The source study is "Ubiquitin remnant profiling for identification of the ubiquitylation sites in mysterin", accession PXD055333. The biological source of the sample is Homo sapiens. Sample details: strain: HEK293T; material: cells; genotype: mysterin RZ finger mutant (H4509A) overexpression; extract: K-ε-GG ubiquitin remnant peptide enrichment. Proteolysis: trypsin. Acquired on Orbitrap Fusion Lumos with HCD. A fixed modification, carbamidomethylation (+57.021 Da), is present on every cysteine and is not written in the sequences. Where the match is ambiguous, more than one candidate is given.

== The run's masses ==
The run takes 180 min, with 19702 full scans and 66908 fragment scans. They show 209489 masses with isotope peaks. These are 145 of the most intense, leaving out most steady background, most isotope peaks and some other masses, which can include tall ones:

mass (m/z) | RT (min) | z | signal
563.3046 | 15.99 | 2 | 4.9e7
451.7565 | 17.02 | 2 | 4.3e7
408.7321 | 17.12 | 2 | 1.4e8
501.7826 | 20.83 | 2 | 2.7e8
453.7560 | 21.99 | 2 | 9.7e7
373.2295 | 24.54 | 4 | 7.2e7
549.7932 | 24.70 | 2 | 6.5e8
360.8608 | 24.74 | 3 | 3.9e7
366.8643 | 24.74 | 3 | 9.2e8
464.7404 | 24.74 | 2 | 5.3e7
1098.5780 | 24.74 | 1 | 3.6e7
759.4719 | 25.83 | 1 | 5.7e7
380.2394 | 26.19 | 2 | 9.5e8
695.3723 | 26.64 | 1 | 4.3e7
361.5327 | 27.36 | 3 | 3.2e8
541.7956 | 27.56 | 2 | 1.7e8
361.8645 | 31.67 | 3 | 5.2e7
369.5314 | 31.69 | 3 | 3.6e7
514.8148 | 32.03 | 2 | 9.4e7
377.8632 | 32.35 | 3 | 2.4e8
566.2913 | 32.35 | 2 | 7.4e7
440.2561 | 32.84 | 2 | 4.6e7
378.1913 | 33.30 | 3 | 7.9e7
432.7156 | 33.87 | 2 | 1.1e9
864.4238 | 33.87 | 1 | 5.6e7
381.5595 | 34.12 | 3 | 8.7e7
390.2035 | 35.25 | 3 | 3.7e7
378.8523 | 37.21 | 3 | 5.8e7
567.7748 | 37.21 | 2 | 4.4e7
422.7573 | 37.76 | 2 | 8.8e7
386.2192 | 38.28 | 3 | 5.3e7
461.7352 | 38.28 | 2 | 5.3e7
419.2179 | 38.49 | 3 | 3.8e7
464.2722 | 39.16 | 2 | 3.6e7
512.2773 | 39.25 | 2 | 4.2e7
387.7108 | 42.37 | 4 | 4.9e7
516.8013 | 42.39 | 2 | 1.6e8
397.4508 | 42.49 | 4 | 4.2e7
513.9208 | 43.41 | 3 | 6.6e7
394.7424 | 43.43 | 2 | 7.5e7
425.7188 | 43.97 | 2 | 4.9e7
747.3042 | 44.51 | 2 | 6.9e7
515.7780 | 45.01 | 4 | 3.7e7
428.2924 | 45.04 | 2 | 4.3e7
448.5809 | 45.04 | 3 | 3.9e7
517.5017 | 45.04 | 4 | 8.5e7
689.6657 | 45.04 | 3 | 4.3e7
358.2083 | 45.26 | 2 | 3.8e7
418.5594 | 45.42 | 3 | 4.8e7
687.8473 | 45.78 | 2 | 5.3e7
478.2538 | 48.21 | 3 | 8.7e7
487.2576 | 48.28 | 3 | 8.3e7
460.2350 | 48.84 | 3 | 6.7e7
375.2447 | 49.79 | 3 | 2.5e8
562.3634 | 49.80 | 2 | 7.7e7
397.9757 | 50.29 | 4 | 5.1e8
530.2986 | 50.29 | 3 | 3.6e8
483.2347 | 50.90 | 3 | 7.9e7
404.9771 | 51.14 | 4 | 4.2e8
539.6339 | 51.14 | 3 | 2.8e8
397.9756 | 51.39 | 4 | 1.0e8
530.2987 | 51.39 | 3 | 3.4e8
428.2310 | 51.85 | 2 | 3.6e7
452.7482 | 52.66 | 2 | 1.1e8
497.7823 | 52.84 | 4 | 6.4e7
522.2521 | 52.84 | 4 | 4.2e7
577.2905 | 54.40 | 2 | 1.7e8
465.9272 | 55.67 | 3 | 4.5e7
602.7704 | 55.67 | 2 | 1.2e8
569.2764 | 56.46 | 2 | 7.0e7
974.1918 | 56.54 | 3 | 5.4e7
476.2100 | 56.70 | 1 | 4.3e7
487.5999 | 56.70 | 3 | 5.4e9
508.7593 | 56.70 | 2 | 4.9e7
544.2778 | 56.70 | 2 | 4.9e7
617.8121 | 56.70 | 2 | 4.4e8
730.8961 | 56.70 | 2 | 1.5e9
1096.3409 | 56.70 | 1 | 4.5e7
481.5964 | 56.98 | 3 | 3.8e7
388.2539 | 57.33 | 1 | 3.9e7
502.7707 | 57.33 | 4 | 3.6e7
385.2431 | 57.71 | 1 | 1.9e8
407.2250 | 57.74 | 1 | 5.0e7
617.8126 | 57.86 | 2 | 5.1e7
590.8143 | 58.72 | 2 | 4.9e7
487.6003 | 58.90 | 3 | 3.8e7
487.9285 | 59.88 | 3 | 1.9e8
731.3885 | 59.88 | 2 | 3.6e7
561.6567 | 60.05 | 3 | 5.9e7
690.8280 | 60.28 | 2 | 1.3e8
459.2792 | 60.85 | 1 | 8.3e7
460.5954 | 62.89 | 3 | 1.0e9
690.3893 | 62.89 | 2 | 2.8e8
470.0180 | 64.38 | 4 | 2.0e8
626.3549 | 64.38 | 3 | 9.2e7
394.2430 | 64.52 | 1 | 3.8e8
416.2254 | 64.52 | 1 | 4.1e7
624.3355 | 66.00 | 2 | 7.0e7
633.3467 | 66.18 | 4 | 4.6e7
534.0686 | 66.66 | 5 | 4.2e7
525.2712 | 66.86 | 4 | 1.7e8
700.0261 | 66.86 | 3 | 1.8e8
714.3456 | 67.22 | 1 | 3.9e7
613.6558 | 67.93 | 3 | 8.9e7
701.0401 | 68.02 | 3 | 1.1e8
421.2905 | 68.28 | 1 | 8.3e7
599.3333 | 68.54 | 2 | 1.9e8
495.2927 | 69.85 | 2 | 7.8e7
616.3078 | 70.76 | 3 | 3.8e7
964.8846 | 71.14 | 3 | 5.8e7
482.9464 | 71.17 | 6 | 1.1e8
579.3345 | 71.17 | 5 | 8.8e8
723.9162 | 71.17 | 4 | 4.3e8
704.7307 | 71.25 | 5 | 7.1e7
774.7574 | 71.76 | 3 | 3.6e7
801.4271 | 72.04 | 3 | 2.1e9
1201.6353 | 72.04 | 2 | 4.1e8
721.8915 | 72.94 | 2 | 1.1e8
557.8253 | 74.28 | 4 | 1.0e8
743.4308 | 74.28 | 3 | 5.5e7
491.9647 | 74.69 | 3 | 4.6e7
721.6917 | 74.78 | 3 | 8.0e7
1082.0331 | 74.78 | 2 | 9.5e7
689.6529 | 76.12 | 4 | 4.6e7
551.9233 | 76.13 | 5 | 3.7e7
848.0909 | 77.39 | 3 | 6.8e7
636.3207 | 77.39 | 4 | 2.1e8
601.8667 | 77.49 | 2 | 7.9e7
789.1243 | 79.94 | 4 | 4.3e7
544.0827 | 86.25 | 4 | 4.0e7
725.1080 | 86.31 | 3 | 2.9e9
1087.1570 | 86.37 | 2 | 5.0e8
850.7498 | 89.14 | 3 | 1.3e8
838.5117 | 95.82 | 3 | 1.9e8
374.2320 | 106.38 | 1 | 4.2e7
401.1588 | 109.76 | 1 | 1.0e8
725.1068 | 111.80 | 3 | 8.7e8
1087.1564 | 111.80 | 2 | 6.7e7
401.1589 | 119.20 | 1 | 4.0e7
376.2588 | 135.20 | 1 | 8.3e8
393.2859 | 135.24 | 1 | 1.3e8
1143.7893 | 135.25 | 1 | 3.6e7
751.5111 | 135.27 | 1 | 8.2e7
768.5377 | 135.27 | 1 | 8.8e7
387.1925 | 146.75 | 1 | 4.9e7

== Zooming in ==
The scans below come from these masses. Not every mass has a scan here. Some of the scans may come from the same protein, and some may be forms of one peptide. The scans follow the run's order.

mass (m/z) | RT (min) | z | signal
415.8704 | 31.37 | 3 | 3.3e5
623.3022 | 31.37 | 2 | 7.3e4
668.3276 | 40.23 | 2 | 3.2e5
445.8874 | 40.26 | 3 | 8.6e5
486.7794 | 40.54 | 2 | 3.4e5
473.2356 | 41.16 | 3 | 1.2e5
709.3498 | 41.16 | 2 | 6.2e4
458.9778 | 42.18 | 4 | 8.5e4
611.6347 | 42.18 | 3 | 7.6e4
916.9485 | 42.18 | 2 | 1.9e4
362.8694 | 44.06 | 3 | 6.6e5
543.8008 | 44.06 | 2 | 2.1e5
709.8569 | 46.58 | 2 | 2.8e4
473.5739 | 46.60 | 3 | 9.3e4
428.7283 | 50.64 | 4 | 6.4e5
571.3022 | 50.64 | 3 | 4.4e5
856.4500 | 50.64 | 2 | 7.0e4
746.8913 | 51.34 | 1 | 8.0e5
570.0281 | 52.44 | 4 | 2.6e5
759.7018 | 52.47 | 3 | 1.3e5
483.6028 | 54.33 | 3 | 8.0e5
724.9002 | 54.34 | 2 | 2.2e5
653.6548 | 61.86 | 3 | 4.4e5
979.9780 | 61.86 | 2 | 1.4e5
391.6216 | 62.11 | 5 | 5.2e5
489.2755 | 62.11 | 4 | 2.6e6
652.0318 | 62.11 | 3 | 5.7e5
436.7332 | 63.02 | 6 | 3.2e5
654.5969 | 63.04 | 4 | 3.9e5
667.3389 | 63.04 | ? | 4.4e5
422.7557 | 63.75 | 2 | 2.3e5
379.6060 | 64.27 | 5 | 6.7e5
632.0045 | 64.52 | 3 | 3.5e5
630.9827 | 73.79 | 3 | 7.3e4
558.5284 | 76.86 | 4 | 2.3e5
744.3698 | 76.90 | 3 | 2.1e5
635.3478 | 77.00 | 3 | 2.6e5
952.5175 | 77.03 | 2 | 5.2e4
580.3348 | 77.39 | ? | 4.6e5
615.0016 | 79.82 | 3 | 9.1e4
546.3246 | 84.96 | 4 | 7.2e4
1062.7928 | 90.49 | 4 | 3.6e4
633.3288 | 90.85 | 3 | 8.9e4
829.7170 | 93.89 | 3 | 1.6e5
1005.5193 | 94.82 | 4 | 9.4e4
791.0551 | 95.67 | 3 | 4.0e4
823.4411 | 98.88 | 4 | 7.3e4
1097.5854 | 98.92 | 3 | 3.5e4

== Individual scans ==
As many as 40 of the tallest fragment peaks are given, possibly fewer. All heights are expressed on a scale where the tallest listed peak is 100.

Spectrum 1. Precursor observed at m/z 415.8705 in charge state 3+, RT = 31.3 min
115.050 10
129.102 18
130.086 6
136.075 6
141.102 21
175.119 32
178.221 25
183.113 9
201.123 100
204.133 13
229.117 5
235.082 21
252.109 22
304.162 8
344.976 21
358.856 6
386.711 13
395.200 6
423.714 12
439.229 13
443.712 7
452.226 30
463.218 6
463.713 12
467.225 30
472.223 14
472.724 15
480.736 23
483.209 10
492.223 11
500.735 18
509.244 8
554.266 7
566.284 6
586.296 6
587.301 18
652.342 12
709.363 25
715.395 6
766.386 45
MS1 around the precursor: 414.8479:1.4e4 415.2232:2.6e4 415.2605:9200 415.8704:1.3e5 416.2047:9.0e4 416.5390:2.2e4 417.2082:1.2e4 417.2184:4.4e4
Assignments: 175.119 (y1+); 304.162 (y2+); 467.225 (y3+); 709.363 (y4+); 766.386 (y5+); 452.226 (y6++); 509.244 (y7++); 229.117 (b2+); 443.712 (y6-NH3++); 500.735 (y7-NH3++); 463.218 (b7-NH3++); 201.123 (a2+); 252.109 (int(NH)); 136.075 (Y immonium)
Peptide call: DLNHGK[GG]YER
Confidence: very strong, 99%
Source protein: ATP-binding cassette sub-family D member 3 (ABCD3, P28288)

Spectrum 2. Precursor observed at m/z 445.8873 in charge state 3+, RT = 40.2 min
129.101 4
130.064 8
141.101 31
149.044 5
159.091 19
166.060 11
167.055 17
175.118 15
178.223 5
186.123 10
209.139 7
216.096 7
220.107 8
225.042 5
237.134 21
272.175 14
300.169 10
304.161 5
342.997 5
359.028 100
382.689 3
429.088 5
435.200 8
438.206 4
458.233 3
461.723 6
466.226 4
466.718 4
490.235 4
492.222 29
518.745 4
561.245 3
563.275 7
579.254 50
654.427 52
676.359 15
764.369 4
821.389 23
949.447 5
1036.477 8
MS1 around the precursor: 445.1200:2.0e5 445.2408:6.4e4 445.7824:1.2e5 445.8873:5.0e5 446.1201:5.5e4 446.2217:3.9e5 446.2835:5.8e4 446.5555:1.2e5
Assignments: 175.118 (y1+); 304.161 (y2+); 435.200 (y3+); 492.222 (y4+); 579.254 (y5+); 821.389 (y6+); 949.447 (y7+); 1036.477 (y8+); 518.745 (y8++); 300.169 (b2+); 561.245 (y5-H2O+); 466.226 (y7-H2O++); 466.718 (y7-NH3++); 272.175 (a2+); 458.233 (int(SQK[GG])); 159.091 (W immonium)
Peptide call: IWSQK[GG]SGMER
Confidence: very strong, 99%
Source protein: 4-trimethylaminobutyraldehyde dehydrogenase (ALDH9A1, P49189)

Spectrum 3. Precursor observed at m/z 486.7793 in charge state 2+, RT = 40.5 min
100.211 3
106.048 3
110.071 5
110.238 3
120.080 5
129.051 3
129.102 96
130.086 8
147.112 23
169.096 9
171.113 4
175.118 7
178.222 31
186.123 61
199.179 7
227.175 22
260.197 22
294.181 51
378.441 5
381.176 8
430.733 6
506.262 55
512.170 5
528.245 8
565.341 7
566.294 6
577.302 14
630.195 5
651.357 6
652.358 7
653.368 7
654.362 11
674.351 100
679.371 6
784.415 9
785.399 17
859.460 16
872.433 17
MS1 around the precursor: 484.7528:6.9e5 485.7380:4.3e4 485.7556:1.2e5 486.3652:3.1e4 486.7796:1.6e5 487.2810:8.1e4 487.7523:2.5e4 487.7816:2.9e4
Assignments: 147.112 (y1+); 294.181 (y2+); 506.262 (y4+); 577.302 (y5+); 674.351 (y6+); 859.460 (y8+); 171.113 (b2+); 679.371 (b7+); 129.102 (y1-H2O+); 130.086 (y1-NH3+); 169.096 (int(PA)); 186.123 (int(GK)); 381.176 (int(PAPD)); 528.245 (int(PAPDF)); 120.080 (F immonium)
Peptide call: IGKPAPDFK
Confidence: very strong, 99%
Source protein: Peroxiredoxin-2 (PRDX2, P32119)

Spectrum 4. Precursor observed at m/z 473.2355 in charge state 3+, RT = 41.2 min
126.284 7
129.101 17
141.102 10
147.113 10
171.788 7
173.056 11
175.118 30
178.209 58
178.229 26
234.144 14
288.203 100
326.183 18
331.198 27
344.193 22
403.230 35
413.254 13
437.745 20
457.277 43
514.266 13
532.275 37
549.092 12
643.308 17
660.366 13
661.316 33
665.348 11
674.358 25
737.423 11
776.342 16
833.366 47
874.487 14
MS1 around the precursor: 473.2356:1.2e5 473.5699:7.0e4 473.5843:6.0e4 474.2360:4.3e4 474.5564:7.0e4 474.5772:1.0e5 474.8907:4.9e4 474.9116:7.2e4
Assignments: 175.118 (y1+); 288.203 (y2+); 403.230 (y3+); 532.275 (y4+); 661.316 (y5+); 776.342 (y6+); 833.366 (y7+); 344.193 (b2+); 457.277 (b3+); 514.266 (y4-H2O+); 643.308 (y5-H2O+); 326.183 (b2-H2O+); 173.056 (int(GD))
Peptide call: K[GG]TIQGDEEDLR
Confidence: very strong, 99%
Source protein: Alpha-soluble NSF attachment protein (NAPA, P54920)

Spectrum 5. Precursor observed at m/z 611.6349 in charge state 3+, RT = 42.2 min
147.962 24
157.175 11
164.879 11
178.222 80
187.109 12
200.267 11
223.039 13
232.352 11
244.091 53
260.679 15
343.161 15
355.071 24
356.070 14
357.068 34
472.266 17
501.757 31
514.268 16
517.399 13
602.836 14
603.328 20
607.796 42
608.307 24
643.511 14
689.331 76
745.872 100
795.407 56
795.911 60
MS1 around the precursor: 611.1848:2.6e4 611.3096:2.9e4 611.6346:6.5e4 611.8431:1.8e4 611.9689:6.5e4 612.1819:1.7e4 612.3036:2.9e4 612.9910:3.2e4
Assignments: 501.757 (y7++); 607.796 (y9++); 689.331 (y10++); 745.872 (y11++); 795.407 (y12++); 244.091 (b2+); 343.161 (b3+); 795.911 (y12++ iso1)
Peptide call: DQVIYPDGREDQK[GG]R
Confidence: strong, 90%
Source protein: ATP-binding cassette sub-family D member 3 (ABCD3, P28288)

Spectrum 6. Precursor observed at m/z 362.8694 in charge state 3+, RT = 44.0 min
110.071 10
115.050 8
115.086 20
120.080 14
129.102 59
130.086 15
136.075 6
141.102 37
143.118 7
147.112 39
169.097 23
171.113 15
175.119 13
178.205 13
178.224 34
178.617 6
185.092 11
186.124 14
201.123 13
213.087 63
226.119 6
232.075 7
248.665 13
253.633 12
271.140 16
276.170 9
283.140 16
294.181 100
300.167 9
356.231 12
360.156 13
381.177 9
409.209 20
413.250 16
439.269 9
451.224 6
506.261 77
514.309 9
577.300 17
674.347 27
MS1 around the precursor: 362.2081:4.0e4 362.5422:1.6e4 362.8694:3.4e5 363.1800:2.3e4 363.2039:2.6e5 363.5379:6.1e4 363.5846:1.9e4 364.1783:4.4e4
Against scan 3, the neutral mass is about 114.04 Da heavier. Shared peaks include that scan's b2+, y1+, y2+, y4+, y5+ and y6+.
Assignments: 147.112 (y1+); 294.181 (y2+); 409.209 (y3+); 506.261 (y4+); 253.633 (y4++); 577.300 (y5+); 674.347 (y6+); 171.113 (b2+); 413.250 (b3+); 129.102 (y1-H2O+); 130.086 (y1-NH3+); 276.170 (y2-H2O+); 143.118 (a2+); 141.102 (int(PA-CO)); 169.097 (int(PA)); 185.092 (int(PD-CO)); 213.087 (int(PD)); 300.167 (int(GK[GG])); 360.156 (int(PDF)); 381.177 (int(PAPD)); 120.080 (F immonium)
Peptide call: IGK[GG]PAPDFK
Confidence: very strong, 99%
Source protein: Peroxiredoxin-2 (PRDX2, P32119)

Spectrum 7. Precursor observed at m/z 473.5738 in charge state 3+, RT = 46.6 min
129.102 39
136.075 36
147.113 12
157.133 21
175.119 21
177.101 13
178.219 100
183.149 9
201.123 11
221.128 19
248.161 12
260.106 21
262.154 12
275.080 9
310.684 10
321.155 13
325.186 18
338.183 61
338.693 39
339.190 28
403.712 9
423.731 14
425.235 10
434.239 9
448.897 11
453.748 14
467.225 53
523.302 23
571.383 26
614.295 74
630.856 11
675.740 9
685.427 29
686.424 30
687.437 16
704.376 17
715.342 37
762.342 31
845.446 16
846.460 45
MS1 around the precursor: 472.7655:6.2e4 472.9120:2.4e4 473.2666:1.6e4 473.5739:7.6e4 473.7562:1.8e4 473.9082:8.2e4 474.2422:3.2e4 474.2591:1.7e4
Assignments: 175.119 (y1+); 338.183 (y2+); 467.225 (y3+); 614.295 (y4+); 715.342 (y5+); 704.376 (b5+); 321.155 (y2-NH3+); 136.075 (Y immonium)
Peptide call: KK[GG]EGFTFEYR
Confidence: strong, 85%
Alternatives: K[GG]KEGFTFEYR (very weak, 15%)
The peaks do not settle the modification site.
Source protein: CCR4-NOT transcription complex subunit 3 (CNOT3, O75175)

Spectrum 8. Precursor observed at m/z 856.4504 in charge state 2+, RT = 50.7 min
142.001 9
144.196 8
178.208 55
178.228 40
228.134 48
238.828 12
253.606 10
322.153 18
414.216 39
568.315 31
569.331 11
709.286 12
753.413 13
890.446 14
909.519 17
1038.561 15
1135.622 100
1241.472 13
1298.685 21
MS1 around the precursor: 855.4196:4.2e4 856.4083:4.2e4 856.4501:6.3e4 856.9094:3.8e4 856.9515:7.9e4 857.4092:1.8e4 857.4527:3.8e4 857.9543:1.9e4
Assignments: 909.519 (y7+); 1038.561 (y8+); 1135.622 (y9+); 568.315 (y9++); 1298.685 (y10+); 228.134 (b2+); 414.216 (b3+)
Peptide call: VQWYPEGVK[GG]QHVK
Confidence: strong, 85%
Source protein: (E3-independent) E2 ubiquitin-conjugating enzyme (UBE2O, Q9C0C9)

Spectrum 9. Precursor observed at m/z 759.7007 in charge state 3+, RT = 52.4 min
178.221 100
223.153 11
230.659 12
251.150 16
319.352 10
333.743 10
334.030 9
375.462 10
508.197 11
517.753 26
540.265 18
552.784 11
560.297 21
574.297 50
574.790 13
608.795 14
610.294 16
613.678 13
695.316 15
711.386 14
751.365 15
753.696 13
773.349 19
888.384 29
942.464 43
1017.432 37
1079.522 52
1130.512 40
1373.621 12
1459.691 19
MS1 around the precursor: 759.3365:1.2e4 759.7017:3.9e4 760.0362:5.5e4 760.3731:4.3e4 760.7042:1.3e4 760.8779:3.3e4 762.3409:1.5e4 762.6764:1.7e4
Assignments: 610.294 (y5+); 888.384 (y7+); 1017.432 (y8+); 1130.512 (y9+); 251.150 (b2+); 517.753 (b8++); 574.297 (b9++); 223.153 (a2+); 753.696 (precursor-H2O+++)
Peptide call: HLK[GG]STHSELLEDYYQSGR
Confidence: strong, 90%
Source protein: ATP-binding cassette sub-family D member 3 (ABCD3, P28288)

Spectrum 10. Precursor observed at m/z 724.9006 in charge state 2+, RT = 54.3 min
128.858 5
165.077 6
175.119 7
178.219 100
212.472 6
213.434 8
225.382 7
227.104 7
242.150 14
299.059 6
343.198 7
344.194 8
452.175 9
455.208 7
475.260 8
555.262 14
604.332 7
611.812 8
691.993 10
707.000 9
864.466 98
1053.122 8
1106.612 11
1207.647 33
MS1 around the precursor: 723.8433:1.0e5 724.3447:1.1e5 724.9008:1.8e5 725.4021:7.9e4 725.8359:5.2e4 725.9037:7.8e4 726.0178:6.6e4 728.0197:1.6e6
Assignments: 555.262 (y4+); 864.466 (y7+); 1106.612 (y8+); 1207.647 (y9+); 604.332 (y9++); 242.150 (b2+); 343.198 (b3+); 344.194 (int(TK[GG]))
Peptide call: LQTK[GG]PVITCFK
Confidence: strong, 90%
Source protein: Tetraspanin-6 (TSPAN6, O43657)

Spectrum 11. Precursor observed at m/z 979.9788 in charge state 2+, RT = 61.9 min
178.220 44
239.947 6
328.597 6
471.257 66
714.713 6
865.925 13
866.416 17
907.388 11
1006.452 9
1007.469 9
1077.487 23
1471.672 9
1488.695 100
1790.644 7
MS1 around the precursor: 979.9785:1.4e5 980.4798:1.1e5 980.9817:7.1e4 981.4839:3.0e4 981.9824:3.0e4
Assignments: 907.388 (y7+); 1006.452 (y8+); 1077.487 (y9+); 1488.695 (y13+); 865.925 (y14++); 471.257 (b3+); 1471.672 (y13-NH3+)
Peptide call: DLK[GG]PSNLAVNEDCELK
Confidence: strong, 90%
Source protein: Mitogen-activated protein kinase 14 (MAPK14, Q16539)

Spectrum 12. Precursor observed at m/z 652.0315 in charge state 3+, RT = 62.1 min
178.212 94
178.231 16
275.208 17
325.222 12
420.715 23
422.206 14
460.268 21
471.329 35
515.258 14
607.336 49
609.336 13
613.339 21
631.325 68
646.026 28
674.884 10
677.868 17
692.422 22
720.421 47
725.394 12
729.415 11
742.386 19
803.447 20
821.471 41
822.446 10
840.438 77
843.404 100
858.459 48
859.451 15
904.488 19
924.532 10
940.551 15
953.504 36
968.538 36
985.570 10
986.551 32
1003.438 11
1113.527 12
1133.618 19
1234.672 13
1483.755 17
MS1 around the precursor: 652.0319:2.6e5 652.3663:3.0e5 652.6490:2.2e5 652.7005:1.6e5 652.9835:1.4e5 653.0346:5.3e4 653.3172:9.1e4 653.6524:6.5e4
Assignments: 275.208 (y2+); 471.329 (y4+); 729.415 (y6+); 858.459 (y7+); 986.551 (y8+); 1133.618 (y9+); 1234.672 (y10+); 460.268 (b4+); 607.336 (b5+); 720.421 (b6+); 821.471 (b7+); 968.538 (b8+); 613.339 (b10++); 677.868 (b11++); 1483.755 (b12+); 742.386 (b12++); 840.438 (b14++); 904.488 (b15++); 803.447 (b7-H2O+); 692.422 (a6+); 646.026 (precursor-H2O+++); 325.222 (int(PVK))
Peptide call: RGFVFITFKEEEPVKK
Confidence: very strong, 99%
Source protein: Heterogeneous nuclear ribonucleoprotein A/B (HNRNPAB, Q99729)

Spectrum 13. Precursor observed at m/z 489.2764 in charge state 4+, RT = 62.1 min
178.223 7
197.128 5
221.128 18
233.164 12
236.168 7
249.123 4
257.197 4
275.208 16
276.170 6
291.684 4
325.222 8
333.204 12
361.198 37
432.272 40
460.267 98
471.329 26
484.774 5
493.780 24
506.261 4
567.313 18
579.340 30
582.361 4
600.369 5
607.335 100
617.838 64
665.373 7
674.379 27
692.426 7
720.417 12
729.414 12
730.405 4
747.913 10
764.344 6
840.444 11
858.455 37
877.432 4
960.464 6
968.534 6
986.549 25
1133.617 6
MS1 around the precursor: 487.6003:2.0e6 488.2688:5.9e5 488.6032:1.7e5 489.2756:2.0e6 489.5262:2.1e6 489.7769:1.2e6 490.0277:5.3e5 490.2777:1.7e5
The same neutral mass as scan 12, at another charge and at about the same time. Recurring here: that scan's b8+, b14++, y2+, y4+, y6+, y7+, y8+ and y9+.
Assignments: 275.208 (y2+); 471.329 (y4+); 236.168 (y4++); 600.369 (y5+); 729.414 (y6+); 858.455 (y7+); 986.549 (y8+); 493.780 (y8++); 1133.617 (y9+); 567.313 (y9++); 617.838 (y10++); 674.379 (y11++); 747.913 (y12++); 361.198 (b3+); 460.267 (b4+); 607.335 (b5+); 720.417 (b6+); 968.534 (b8+); 484.774 (b8++); 840.444 (b14++); 257.197 (y2-H2O+); 582.361 (y5-H2O+); 291.684 (y5-H2O++); 665.373 (y11-H2O++); 333.204 (a3+); 432.272 (a4+); 579.340 (a5+); 692.426 (a6+); 197.128 (int(PV)); 221.128 (int(TF-CO)); 249.123 (int(TF)); 276.170 (int(FK)); 325.222 (int(PVK)); 506.261 (int(TFKE))
Peptide call: RGFVFITFKEEEPVKK
Confidence: very strong, 99%
Source protein: Heterogeneous nuclear ribonucleoprotein A/B (HNRNPAB, Q99729)

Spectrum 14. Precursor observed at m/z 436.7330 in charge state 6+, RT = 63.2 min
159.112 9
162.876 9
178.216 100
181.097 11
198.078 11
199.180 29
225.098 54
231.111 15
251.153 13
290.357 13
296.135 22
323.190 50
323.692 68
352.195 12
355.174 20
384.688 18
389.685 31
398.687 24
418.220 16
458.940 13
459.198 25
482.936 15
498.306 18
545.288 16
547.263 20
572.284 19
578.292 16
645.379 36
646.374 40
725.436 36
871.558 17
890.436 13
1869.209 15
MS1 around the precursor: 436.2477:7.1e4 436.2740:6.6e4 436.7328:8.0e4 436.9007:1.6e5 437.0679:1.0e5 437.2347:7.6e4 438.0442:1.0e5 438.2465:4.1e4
Assignments: 498.306 (y4+); 725.436 (y6+); 225.098 (b2+); 296.135 (b3+); 459.198 (b4+); 572.284 (b5+); 355.174 (b6++); 398.687 (b7++); 389.685 (b7-H2O++); 352.195 (int(LHT))
Peptide call: SHAYIHSVQFSHHVFLNLHTLK
Confidence: strong, 90%
Source protein: Ubiquitin carboxyl-terminal hydrolase 39 (USP39, Q53GS9)

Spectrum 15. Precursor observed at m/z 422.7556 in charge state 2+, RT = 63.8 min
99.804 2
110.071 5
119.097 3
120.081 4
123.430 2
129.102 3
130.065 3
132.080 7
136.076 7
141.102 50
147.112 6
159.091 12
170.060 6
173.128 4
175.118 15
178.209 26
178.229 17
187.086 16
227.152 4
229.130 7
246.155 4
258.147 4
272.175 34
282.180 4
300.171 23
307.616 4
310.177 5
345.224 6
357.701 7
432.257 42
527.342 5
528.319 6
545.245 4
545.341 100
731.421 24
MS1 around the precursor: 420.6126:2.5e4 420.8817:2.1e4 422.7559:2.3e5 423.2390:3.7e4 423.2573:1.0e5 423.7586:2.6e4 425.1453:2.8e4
Assignments: 175.118 (y1+); 246.155 (y2+); 345.224 (y3+); 432.257 (y4+); 545.341 (y5+); 731.421 (y6+); 300.171 (b2+); 229.130 (y2-NH3+); 528.319 (y5-NH3+); 357.701 (y6-NH3++); 272.175 (a2+); 258.147 (int(SVA)); 159.091 (W immonium)
Peptide call: LWISVAR
Confidence: very strong, 98%
Source protein: 116 kDa U5 small nuclear ribonucleoprotein component (EFTUD2, Q15029)

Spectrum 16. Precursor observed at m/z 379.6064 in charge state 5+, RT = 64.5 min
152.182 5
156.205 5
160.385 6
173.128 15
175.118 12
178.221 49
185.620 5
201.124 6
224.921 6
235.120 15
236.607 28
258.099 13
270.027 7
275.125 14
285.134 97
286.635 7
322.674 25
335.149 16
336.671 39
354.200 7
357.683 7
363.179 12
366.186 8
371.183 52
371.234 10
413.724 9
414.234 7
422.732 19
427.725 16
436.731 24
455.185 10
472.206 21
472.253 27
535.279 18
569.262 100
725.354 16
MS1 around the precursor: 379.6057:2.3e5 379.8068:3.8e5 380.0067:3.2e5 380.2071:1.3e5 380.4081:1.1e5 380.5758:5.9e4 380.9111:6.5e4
Assignments: 175.118 (y1+); 335.149 (y2+); 472.206 (y3+); 236.607 (y3++); 569.262 (y4+); 285.134 (y4++); 725.354 (y6+); 363.179 (y6++); 275.125 (b2+); 535.279 (b4+); 336.671 (b5++); 436.731 (b7++); 472.253 (b8++); 455.185 (y3-NH3+); 371.183 (b6-H2O++); 427.725 (b7-H2O++); 173.128 (int(SL-CO)); 201.124 (int(SL)); 235.120 (int(PH))
Peptide call: HHFLHSLALLGVPHCR
Confidence: very strong, 99%
Source protein: Transmembrane protein 256 (TMEM256, Q8N2U0)

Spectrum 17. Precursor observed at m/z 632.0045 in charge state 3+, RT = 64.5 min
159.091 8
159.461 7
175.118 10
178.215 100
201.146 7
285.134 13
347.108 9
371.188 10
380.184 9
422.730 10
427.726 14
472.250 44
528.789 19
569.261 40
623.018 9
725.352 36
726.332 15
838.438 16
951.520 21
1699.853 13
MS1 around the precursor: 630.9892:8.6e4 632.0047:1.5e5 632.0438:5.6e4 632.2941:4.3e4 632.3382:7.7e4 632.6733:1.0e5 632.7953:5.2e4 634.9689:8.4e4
Same neutral mass as scan 16, at another charge and at about the same time. The peaks in common include scan 16's b8++, y1+, y4+, y4++ and y6+.
Assignments: 175.118 (y1+); 569.261 (y4+); 285.134 (y4++); 725.352 (y6+); 838.438 (y7+); 951.520 (y8+); 380.184 (b6++); 472.250 (b8++); 528.789 (b9++); 371.188 (b6-H2O++); 427.726 (b7-H2O++)
Peptide call: HHFLHSLALLGVPHCR
Confidence: strong, 90%
Source protein: Transmembrane protein 256 (TMEM256, Q8N2U0)

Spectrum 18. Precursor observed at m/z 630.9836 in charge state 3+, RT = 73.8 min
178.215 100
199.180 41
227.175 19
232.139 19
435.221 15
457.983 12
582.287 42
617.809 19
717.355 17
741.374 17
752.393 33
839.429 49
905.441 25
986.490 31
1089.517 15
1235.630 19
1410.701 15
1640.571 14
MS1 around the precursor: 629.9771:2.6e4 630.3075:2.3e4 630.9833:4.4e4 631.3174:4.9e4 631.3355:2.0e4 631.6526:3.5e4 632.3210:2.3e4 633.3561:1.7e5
Assignments: 435.221 (y5+); 582.287 (y6+); 752.393 (y8+); 839.429 (y9+); 986.490 (y10+); 905.441 (b7+)
Peptide call: VK[GG]NSQSFFSGLFGGSSK
Confidence: strong, 90%
Source protein: Alpha-soluble NSF attachment protein (NAPA, P54920)

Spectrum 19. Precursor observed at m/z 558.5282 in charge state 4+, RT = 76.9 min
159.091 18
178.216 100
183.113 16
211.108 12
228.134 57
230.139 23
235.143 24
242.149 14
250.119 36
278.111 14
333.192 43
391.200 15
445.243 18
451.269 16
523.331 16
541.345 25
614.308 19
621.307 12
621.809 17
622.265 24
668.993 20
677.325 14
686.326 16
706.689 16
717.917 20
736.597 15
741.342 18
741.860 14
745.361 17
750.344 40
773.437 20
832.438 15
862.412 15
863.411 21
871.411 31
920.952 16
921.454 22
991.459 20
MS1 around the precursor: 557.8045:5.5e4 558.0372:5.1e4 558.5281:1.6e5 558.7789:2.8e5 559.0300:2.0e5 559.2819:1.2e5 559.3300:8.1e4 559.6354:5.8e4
Assignments: 333.192 (y2+); 622.265 (y4+); 863.411 (y6+); 991.459 (y7+); 621.307 (y9++); 750.344 (y11++); 871.411 (y12++); 920.952 (y13++); 614.308 (y13+++); 228.134 (b2+); 391.200 (b3+); 677.325 (y10-NH3++); 741.342 (y11-H2O++); 862.412 (y12-H2O++); 211.108 (b2-NH3+); 242.149 (int(QL)); 250.119 (int(NY-CO)); 278.111 (int(NY)); 159.091 (W immonium); 621.809 (y9++ iso1); 921.454 (y13++ iso1)
Peptide call: LNYVK[GG]EELHQLQCEWK
Confidence: very strong, 99%
Source protein: Midasin (MDN1, Q9NU22)

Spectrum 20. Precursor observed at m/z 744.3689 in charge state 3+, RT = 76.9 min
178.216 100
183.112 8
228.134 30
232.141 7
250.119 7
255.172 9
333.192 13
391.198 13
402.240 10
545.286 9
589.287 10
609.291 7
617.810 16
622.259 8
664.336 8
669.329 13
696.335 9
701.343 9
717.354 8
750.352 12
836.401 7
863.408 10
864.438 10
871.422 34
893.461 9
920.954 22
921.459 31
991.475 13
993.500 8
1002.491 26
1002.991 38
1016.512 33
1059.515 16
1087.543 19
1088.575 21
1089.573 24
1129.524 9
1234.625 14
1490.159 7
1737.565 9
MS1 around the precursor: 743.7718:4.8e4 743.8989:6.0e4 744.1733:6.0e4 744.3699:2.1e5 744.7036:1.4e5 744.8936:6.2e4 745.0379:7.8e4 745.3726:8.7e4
Same neutral mass as scan 19, at another charge and at about the same time. Shared peaks include scan 19's b3+, y2+, y4+, y6+, y7+, y11++, y12++ and y13++.
Assignments: 333.192 (y2+); 622.259 (y4+); 863.408 (y6+); 991.475 (y7+); 750.352 (y11++); 871.422 (y12++); 920.954 (y13++); 1002.491 (y14++); 1059.515 (y15++); 228.134 (b2+); 391.198 (b3+); 921.459 (y13++ iso1); 1002.991 (y14++ iso1)
Peptide call: LNYVK[GG]EELHQLQCEWK
Confidence: very strong, 99%
Source protein: Midasin (MDN1, Q9NU22)

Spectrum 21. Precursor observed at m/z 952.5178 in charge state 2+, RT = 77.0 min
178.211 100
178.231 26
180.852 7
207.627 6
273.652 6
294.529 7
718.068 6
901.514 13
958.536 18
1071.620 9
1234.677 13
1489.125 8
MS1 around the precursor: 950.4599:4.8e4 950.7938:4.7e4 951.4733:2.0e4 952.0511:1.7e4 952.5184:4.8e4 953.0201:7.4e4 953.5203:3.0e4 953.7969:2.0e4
Assignments: 901.514 (y9+); 958.536 (y10+); 1071.620 (y11+); 1234.677 (y12+)
Peptide call: ADIK[GG]QYIGPPSAAAIFK
Confidence: strong, 90%
Source protein: Pachytene checkpoint protein 2 homolog (TRIP13, Q15645)

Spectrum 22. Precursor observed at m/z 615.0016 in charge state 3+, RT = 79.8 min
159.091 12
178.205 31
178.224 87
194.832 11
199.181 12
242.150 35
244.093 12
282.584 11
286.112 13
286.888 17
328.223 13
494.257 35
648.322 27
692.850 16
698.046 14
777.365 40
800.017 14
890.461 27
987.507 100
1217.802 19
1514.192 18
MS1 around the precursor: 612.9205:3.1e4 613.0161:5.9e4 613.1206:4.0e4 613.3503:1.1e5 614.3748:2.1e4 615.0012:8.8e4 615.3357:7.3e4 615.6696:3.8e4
Assignments: 648.322 (y4+); 777.365 (y5+); 890.461 (y6+); 987.507 (y7+); 494.257 (y7++); 242.150 (b2+); 328.223 (int(LLT)); 159.091 (W immonium)
Peptide call: LQLLTWTPLEAK[GG]CR
Confidence: strong, 90%
Source protein: PAX3- and PAX7-binding protein 1 (PAXBP1, Q9Y5B6)

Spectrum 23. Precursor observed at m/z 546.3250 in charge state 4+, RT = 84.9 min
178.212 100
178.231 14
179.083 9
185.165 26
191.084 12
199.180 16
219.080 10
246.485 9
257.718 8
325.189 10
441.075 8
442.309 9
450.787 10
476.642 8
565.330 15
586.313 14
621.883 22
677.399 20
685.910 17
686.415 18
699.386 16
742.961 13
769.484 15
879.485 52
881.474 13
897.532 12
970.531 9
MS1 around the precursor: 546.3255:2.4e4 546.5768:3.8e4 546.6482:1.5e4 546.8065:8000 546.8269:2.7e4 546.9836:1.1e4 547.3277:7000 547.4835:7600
Assignments: 450.787 (y6++); 565.330 (y8++); 621.883 (y9++); 685.910 (y10++); 586.313 (b5+); 699.386 (b6+); 677.399 (y10-NH3++); 199.180 (a2+); 686.415 (y10++ iso1)
Peptide call: LIETELLQLTQLELK[GG]RK
Confidence: moderate, 70%
Alternatives: LIETELLQLTQLELKRK[GG] (very weak, 20%)
The peaks do not settle the modification site.
Source protein: E3 ubiquitin-protein ligase LRSAM1 (LRSAM1, Q6UWE0)

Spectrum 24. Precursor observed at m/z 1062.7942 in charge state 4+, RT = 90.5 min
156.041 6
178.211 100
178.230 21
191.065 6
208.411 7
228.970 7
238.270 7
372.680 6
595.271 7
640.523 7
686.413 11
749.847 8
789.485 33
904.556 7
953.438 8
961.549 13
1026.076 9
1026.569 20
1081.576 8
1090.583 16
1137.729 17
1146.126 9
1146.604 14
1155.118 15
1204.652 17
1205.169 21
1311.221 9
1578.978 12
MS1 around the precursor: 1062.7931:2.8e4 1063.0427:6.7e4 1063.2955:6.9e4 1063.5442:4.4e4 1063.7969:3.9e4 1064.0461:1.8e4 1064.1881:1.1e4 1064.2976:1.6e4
Assignments: 686.413 (y5+); 1137.729 (y9+); 789.485 (y13++); 961.549 (y16++); 1026.076 (y17++); 1090.583 (y18++); 1311.221 (y22++); 953.438 (b8+); 1081.576 (y18-H2O++); 1146.126 (y19-NH3++); 1026.569 (y17++ iso1)
Peptide call: YYPTAEEVYGPEVETIVQEEDTQPLTEPIIKPVK[GG]TK
Confidence: weak, 45%
Alternatives: YYPTAEEVYGPEVETIVQEEDTQPLTEPIIKPVKTK[GG] (very weak, 10%)
The peaks do not settle the modification site.
Source protein: 116 kDa U5 small nuclear ribonucleoprotein component (EFTUD2, Q15029), if the peptide is right

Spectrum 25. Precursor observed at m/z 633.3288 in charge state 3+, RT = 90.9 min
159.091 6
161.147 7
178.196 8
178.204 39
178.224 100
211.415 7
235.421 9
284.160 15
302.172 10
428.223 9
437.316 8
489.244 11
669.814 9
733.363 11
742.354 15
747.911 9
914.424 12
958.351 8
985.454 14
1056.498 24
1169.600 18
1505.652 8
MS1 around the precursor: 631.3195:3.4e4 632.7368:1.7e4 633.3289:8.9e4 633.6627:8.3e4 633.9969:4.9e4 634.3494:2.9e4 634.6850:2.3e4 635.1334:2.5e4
Assignments: 742.354 (y6+); 914.424 (y8+); 985.454 (y9+); 1056.498 (y10+); 1169.600 (y11+); 302.172 (b3+); 669.814 (y12-NH3++); 733.363 (y13-H2O++); 284.160 (b3-H2O+); 159.091 (W immonium)
Peptide call: TSLIQWLAAATGNHCVR
Confidence: strong, 90%
Source protein: Midasin (MDN1, Q9NU22)

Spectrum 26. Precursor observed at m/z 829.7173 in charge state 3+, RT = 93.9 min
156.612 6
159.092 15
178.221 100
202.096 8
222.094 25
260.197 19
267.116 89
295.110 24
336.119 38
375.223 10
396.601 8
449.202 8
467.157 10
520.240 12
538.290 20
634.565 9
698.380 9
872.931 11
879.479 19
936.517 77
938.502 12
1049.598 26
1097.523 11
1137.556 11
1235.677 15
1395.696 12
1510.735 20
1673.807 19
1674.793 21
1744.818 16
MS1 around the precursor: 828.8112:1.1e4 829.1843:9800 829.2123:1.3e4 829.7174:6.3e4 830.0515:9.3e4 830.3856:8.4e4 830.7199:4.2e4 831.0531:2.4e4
Assignments: 260.197 (y2+); 375.223 (y3+); 538.290 (y4+); 879.479 (y6+); 936.517 (y7+); 1049.598 (y8+); 1235.677 (y9+); 1395.696 (y10+); 1510.735 (y11+); 1673.807 (y12+); 1744.818 (y13+); 872.931 (y13++); 295.110 (b2+); 467.157 (b4+); 267.116 (a2+); 336.119 (int(YGD)); 449.202 (int(GDYI)); 159.092 (W immonium)
Peptide call: MYGDYIAYDCWLGK[GG]VYDLK
Confidence: very strong, 99%
Source protein: (E3-independent) E2 ubiquitin-conjugating enzyme (UBE2O, Q9C0C9)

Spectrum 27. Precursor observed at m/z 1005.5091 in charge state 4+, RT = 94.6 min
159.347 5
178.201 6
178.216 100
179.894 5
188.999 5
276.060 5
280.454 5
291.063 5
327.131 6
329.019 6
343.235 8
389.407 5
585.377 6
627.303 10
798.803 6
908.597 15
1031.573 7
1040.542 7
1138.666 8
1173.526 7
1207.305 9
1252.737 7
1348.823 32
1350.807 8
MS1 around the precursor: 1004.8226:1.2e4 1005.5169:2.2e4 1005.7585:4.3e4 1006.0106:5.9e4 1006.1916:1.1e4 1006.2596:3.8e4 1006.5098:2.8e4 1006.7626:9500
Assignments: 343.235 (y3+); 585.377 (y4+); 908.597 (y7+); 1138.666 (y9+); 1348.823 (y11+); 327.131 (b2+); 1173.526 (b10+); 627.303 (int(PTAEEV))
Peptide call: YYPTAEEVYGPEVETIVQEEDTQPLTEPIIK[GG]PVK
Confidence: weak, 60%
Source protein: 116 kDa U5 small nuclear ribonucleoprotein component (EFTUD2, Q15029), if the peptide is right

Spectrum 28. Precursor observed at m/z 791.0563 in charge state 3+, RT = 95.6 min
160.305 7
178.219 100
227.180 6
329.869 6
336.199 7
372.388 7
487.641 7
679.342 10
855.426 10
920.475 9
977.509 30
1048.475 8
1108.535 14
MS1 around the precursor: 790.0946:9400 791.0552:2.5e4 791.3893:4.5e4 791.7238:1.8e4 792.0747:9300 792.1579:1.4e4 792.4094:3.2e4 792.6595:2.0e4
Assignments: 679.342 (y5+); 920.475 (y7+); 977.509 (y8+); 1108.535 (y9+); 855.426 (b7+)
Peptide call: K[GG]SNISPNFNFMGQLLDFER
Confidence: strong, 90%
Source protein: Dual specificity protein phosphatase 9 (DUSP9, Q99956) (or a close relative)

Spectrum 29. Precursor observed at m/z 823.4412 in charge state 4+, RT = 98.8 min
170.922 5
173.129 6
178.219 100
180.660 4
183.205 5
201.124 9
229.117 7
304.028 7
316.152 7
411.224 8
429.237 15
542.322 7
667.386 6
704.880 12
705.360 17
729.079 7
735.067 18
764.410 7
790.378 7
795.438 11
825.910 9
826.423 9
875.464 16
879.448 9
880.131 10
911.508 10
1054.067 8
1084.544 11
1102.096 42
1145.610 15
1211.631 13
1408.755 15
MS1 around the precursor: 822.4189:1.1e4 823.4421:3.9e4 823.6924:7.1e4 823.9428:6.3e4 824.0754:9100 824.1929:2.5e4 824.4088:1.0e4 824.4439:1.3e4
Assignments: 667.386 (y5+); 795.438 (y6+); 1408.755 (y13+); 704.880 (y13++); 1102.096 (y20++); 735.067 (y20+++); 1145.610 (y21++); 879.448 (y24+++); 201.124 (b2+); 429.237 (b4+); 542.322 (b5+); 411.224 (b4-H2O+); 173.129 (a2+); 229.117 (int(LD)); 316.152 (int(SLD))
Peptide call: LSLDLLSQMSPGDLAK[GG]VGVSEAGLQHEILR
Confidence: strong, 90%
Source protein: E3 ubiquitin-protein ligase LRSAM1 (LRSAM1, Q6UWE0)

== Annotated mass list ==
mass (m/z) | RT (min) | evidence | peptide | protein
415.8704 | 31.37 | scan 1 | DLNHGK[GG]YER | ABCD3
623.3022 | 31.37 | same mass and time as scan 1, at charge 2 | DLNHGK[GG]YER | ABCD3
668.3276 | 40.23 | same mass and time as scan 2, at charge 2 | IWSQK[GG]SGMER | ALDH9A1
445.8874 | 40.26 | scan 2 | IWSQK[GG]SGMER | ALDH9A1
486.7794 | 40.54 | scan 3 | IGKPAPDFK | PRDX2
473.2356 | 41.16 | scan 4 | K[GG]TIQGDEEDLR | NAPA
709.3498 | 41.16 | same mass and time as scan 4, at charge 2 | K[GG]TIQGDEEDLR | NAPA
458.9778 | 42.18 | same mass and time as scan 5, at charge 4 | DQVIYPDGREDQK[GG]R | ABCD3
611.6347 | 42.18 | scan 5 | DQVIYPDGREDQK[GG]R | ABCD3
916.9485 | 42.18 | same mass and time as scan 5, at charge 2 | DQVIYPDGREDQK[GG]R | ABCD3
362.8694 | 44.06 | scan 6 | IGK[GG]PAPDFK | PRDX2
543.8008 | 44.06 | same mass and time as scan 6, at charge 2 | IGK[GG]PAPDFK | PRDX2
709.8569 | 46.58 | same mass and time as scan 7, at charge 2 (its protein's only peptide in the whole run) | KK[GG]EGFTFEYR (site uncertain) | CNOT3 (rests on one peptide)
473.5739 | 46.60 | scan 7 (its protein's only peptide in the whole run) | KK[GG]EGFTFEYR (site uncertain) | CNOT3 (rests on one peptide)
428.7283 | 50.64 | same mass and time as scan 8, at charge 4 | VQWYPEGVK[GG]QHVK | UBE2O
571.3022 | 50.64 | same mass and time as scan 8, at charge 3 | VQWYPEGVK[GG]QHVK | UBE2O
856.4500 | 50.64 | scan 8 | VQWYPEGVK[GG]QHVK | UBE2O
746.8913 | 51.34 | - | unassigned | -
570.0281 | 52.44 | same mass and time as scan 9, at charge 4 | HLK[GG]STHSELLEDYYQSGR | ABCD3
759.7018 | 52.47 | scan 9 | HLK[GG]STHSELLEDYYQSGR | ABCD3
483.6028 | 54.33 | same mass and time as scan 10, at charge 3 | LQTK[GG]PVITCFK | TSPAN6
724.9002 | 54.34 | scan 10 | LQTK[GG]PVITCFK | TSPAN6
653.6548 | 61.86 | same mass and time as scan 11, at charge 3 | DLK[GG]PSNLAVNEDCELK | MAPK14
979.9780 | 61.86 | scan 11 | DLK[GG]PSNLAVNEDCELK | MAPK14
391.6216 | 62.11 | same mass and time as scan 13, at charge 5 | RGFVFITFKEEEPVKK | HNRNPAB
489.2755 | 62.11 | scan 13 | RGFVFITFKEEEPVKK | HNRNPAB
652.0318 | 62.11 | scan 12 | RGFVFITFKEEEPVKK | HNRNPAB
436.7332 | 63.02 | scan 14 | SHAYIHSVQFSHHVFLNLHTLK | USP39
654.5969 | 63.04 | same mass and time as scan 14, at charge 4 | SHAYIHSVQFSHHVFLNLHTLK | USP39
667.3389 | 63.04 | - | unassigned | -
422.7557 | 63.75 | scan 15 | LWISVAR | EFTUD2
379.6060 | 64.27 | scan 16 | HHFLHSLALLGVPHCR | TMEM256
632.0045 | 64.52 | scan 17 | HHFLHSLALLGVPHCR | TMEM256
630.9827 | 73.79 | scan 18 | VK[GG]NSQSFFSGLFGGSSK | NAPA
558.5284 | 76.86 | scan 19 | LNYVK[GG]EELHQLQCEWK | MDN1
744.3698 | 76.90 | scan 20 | LNYVK[GG]EELHQLQCEWK | MDN1
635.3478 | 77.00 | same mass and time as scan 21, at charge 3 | ADIK[GG]QYIGPPSAAAIFK | TRIP13
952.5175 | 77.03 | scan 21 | ADIK[GG]QYIGPPSAAAIFK | TRIP13
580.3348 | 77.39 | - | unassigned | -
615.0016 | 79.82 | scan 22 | LQLLTWTPLEAK[GG]CR | PAXBP1
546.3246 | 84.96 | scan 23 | LIETELLQLTQLELK[GG]RK (site uncertain) | LRSAM1
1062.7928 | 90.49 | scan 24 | YYPTAEEVYGPEVETIVQEEDTQPLTEPIIKPVK[GG]TK (only a guess) | EFTUD2, if the peptide is right
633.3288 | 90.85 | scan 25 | TSLIQWLAAATGNHCVR | MDN1
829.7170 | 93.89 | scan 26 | MYGDYIAYDCWLGK[GG]VYDLK | UBE2O
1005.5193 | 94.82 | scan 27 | YYPTAEEVYGPEVETIVQEEDTQPLTEPIIK[GG]PVK (uncertain) | EFTUD2, if the peptide is right
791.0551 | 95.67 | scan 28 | K[GG]SNISPNFNFMGQLLDFER | DUSP9 (or a close relative)
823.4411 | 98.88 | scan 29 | LSLDLLSQMSPGDLAK[GG]VGVSEAGLQHEILR | LRSAM1
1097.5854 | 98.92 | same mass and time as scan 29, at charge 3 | LSLDLLSQMSPGDLAK[GG]VGVSEAGLQHEILR | LRSAM1

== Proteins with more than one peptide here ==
- Scans 1, 5 and 9: 3 peptides of ATP-binding cassette sub-family D member 3 (ABCD3, P28288). These scans cover residues 345-362, 400-408 and 521-534 of its 659 residues.
- Scans 4 and 18: 2 peptides of Alpha-soluble NSF attachment protein (NAPA, P54920). These scans cover residues 21-37 and 285-295 of its 295 residues.
- Scans 8 and 26: 2 peptides of (E3-independent) E2 ubiquitin-conjugating enzyme (UBE2O, Q9C0C9). These scans cover residues 124-136 and 199-217 of its 1292 residues.
- Scans 19, 20 and 25: 2 peptides of Midasin (MDN1, Q9NU22). These scans cover residues 1091-1107 and 3251-3266 of its 5596 residues.
- Scans 23 and 29: 2 peptides of E3 ubiquitin-protein ligase LRSAM1 (LRSAM1, Q6UWE0). These scans cover residues 477-493 and 595-624 of its 723 residues.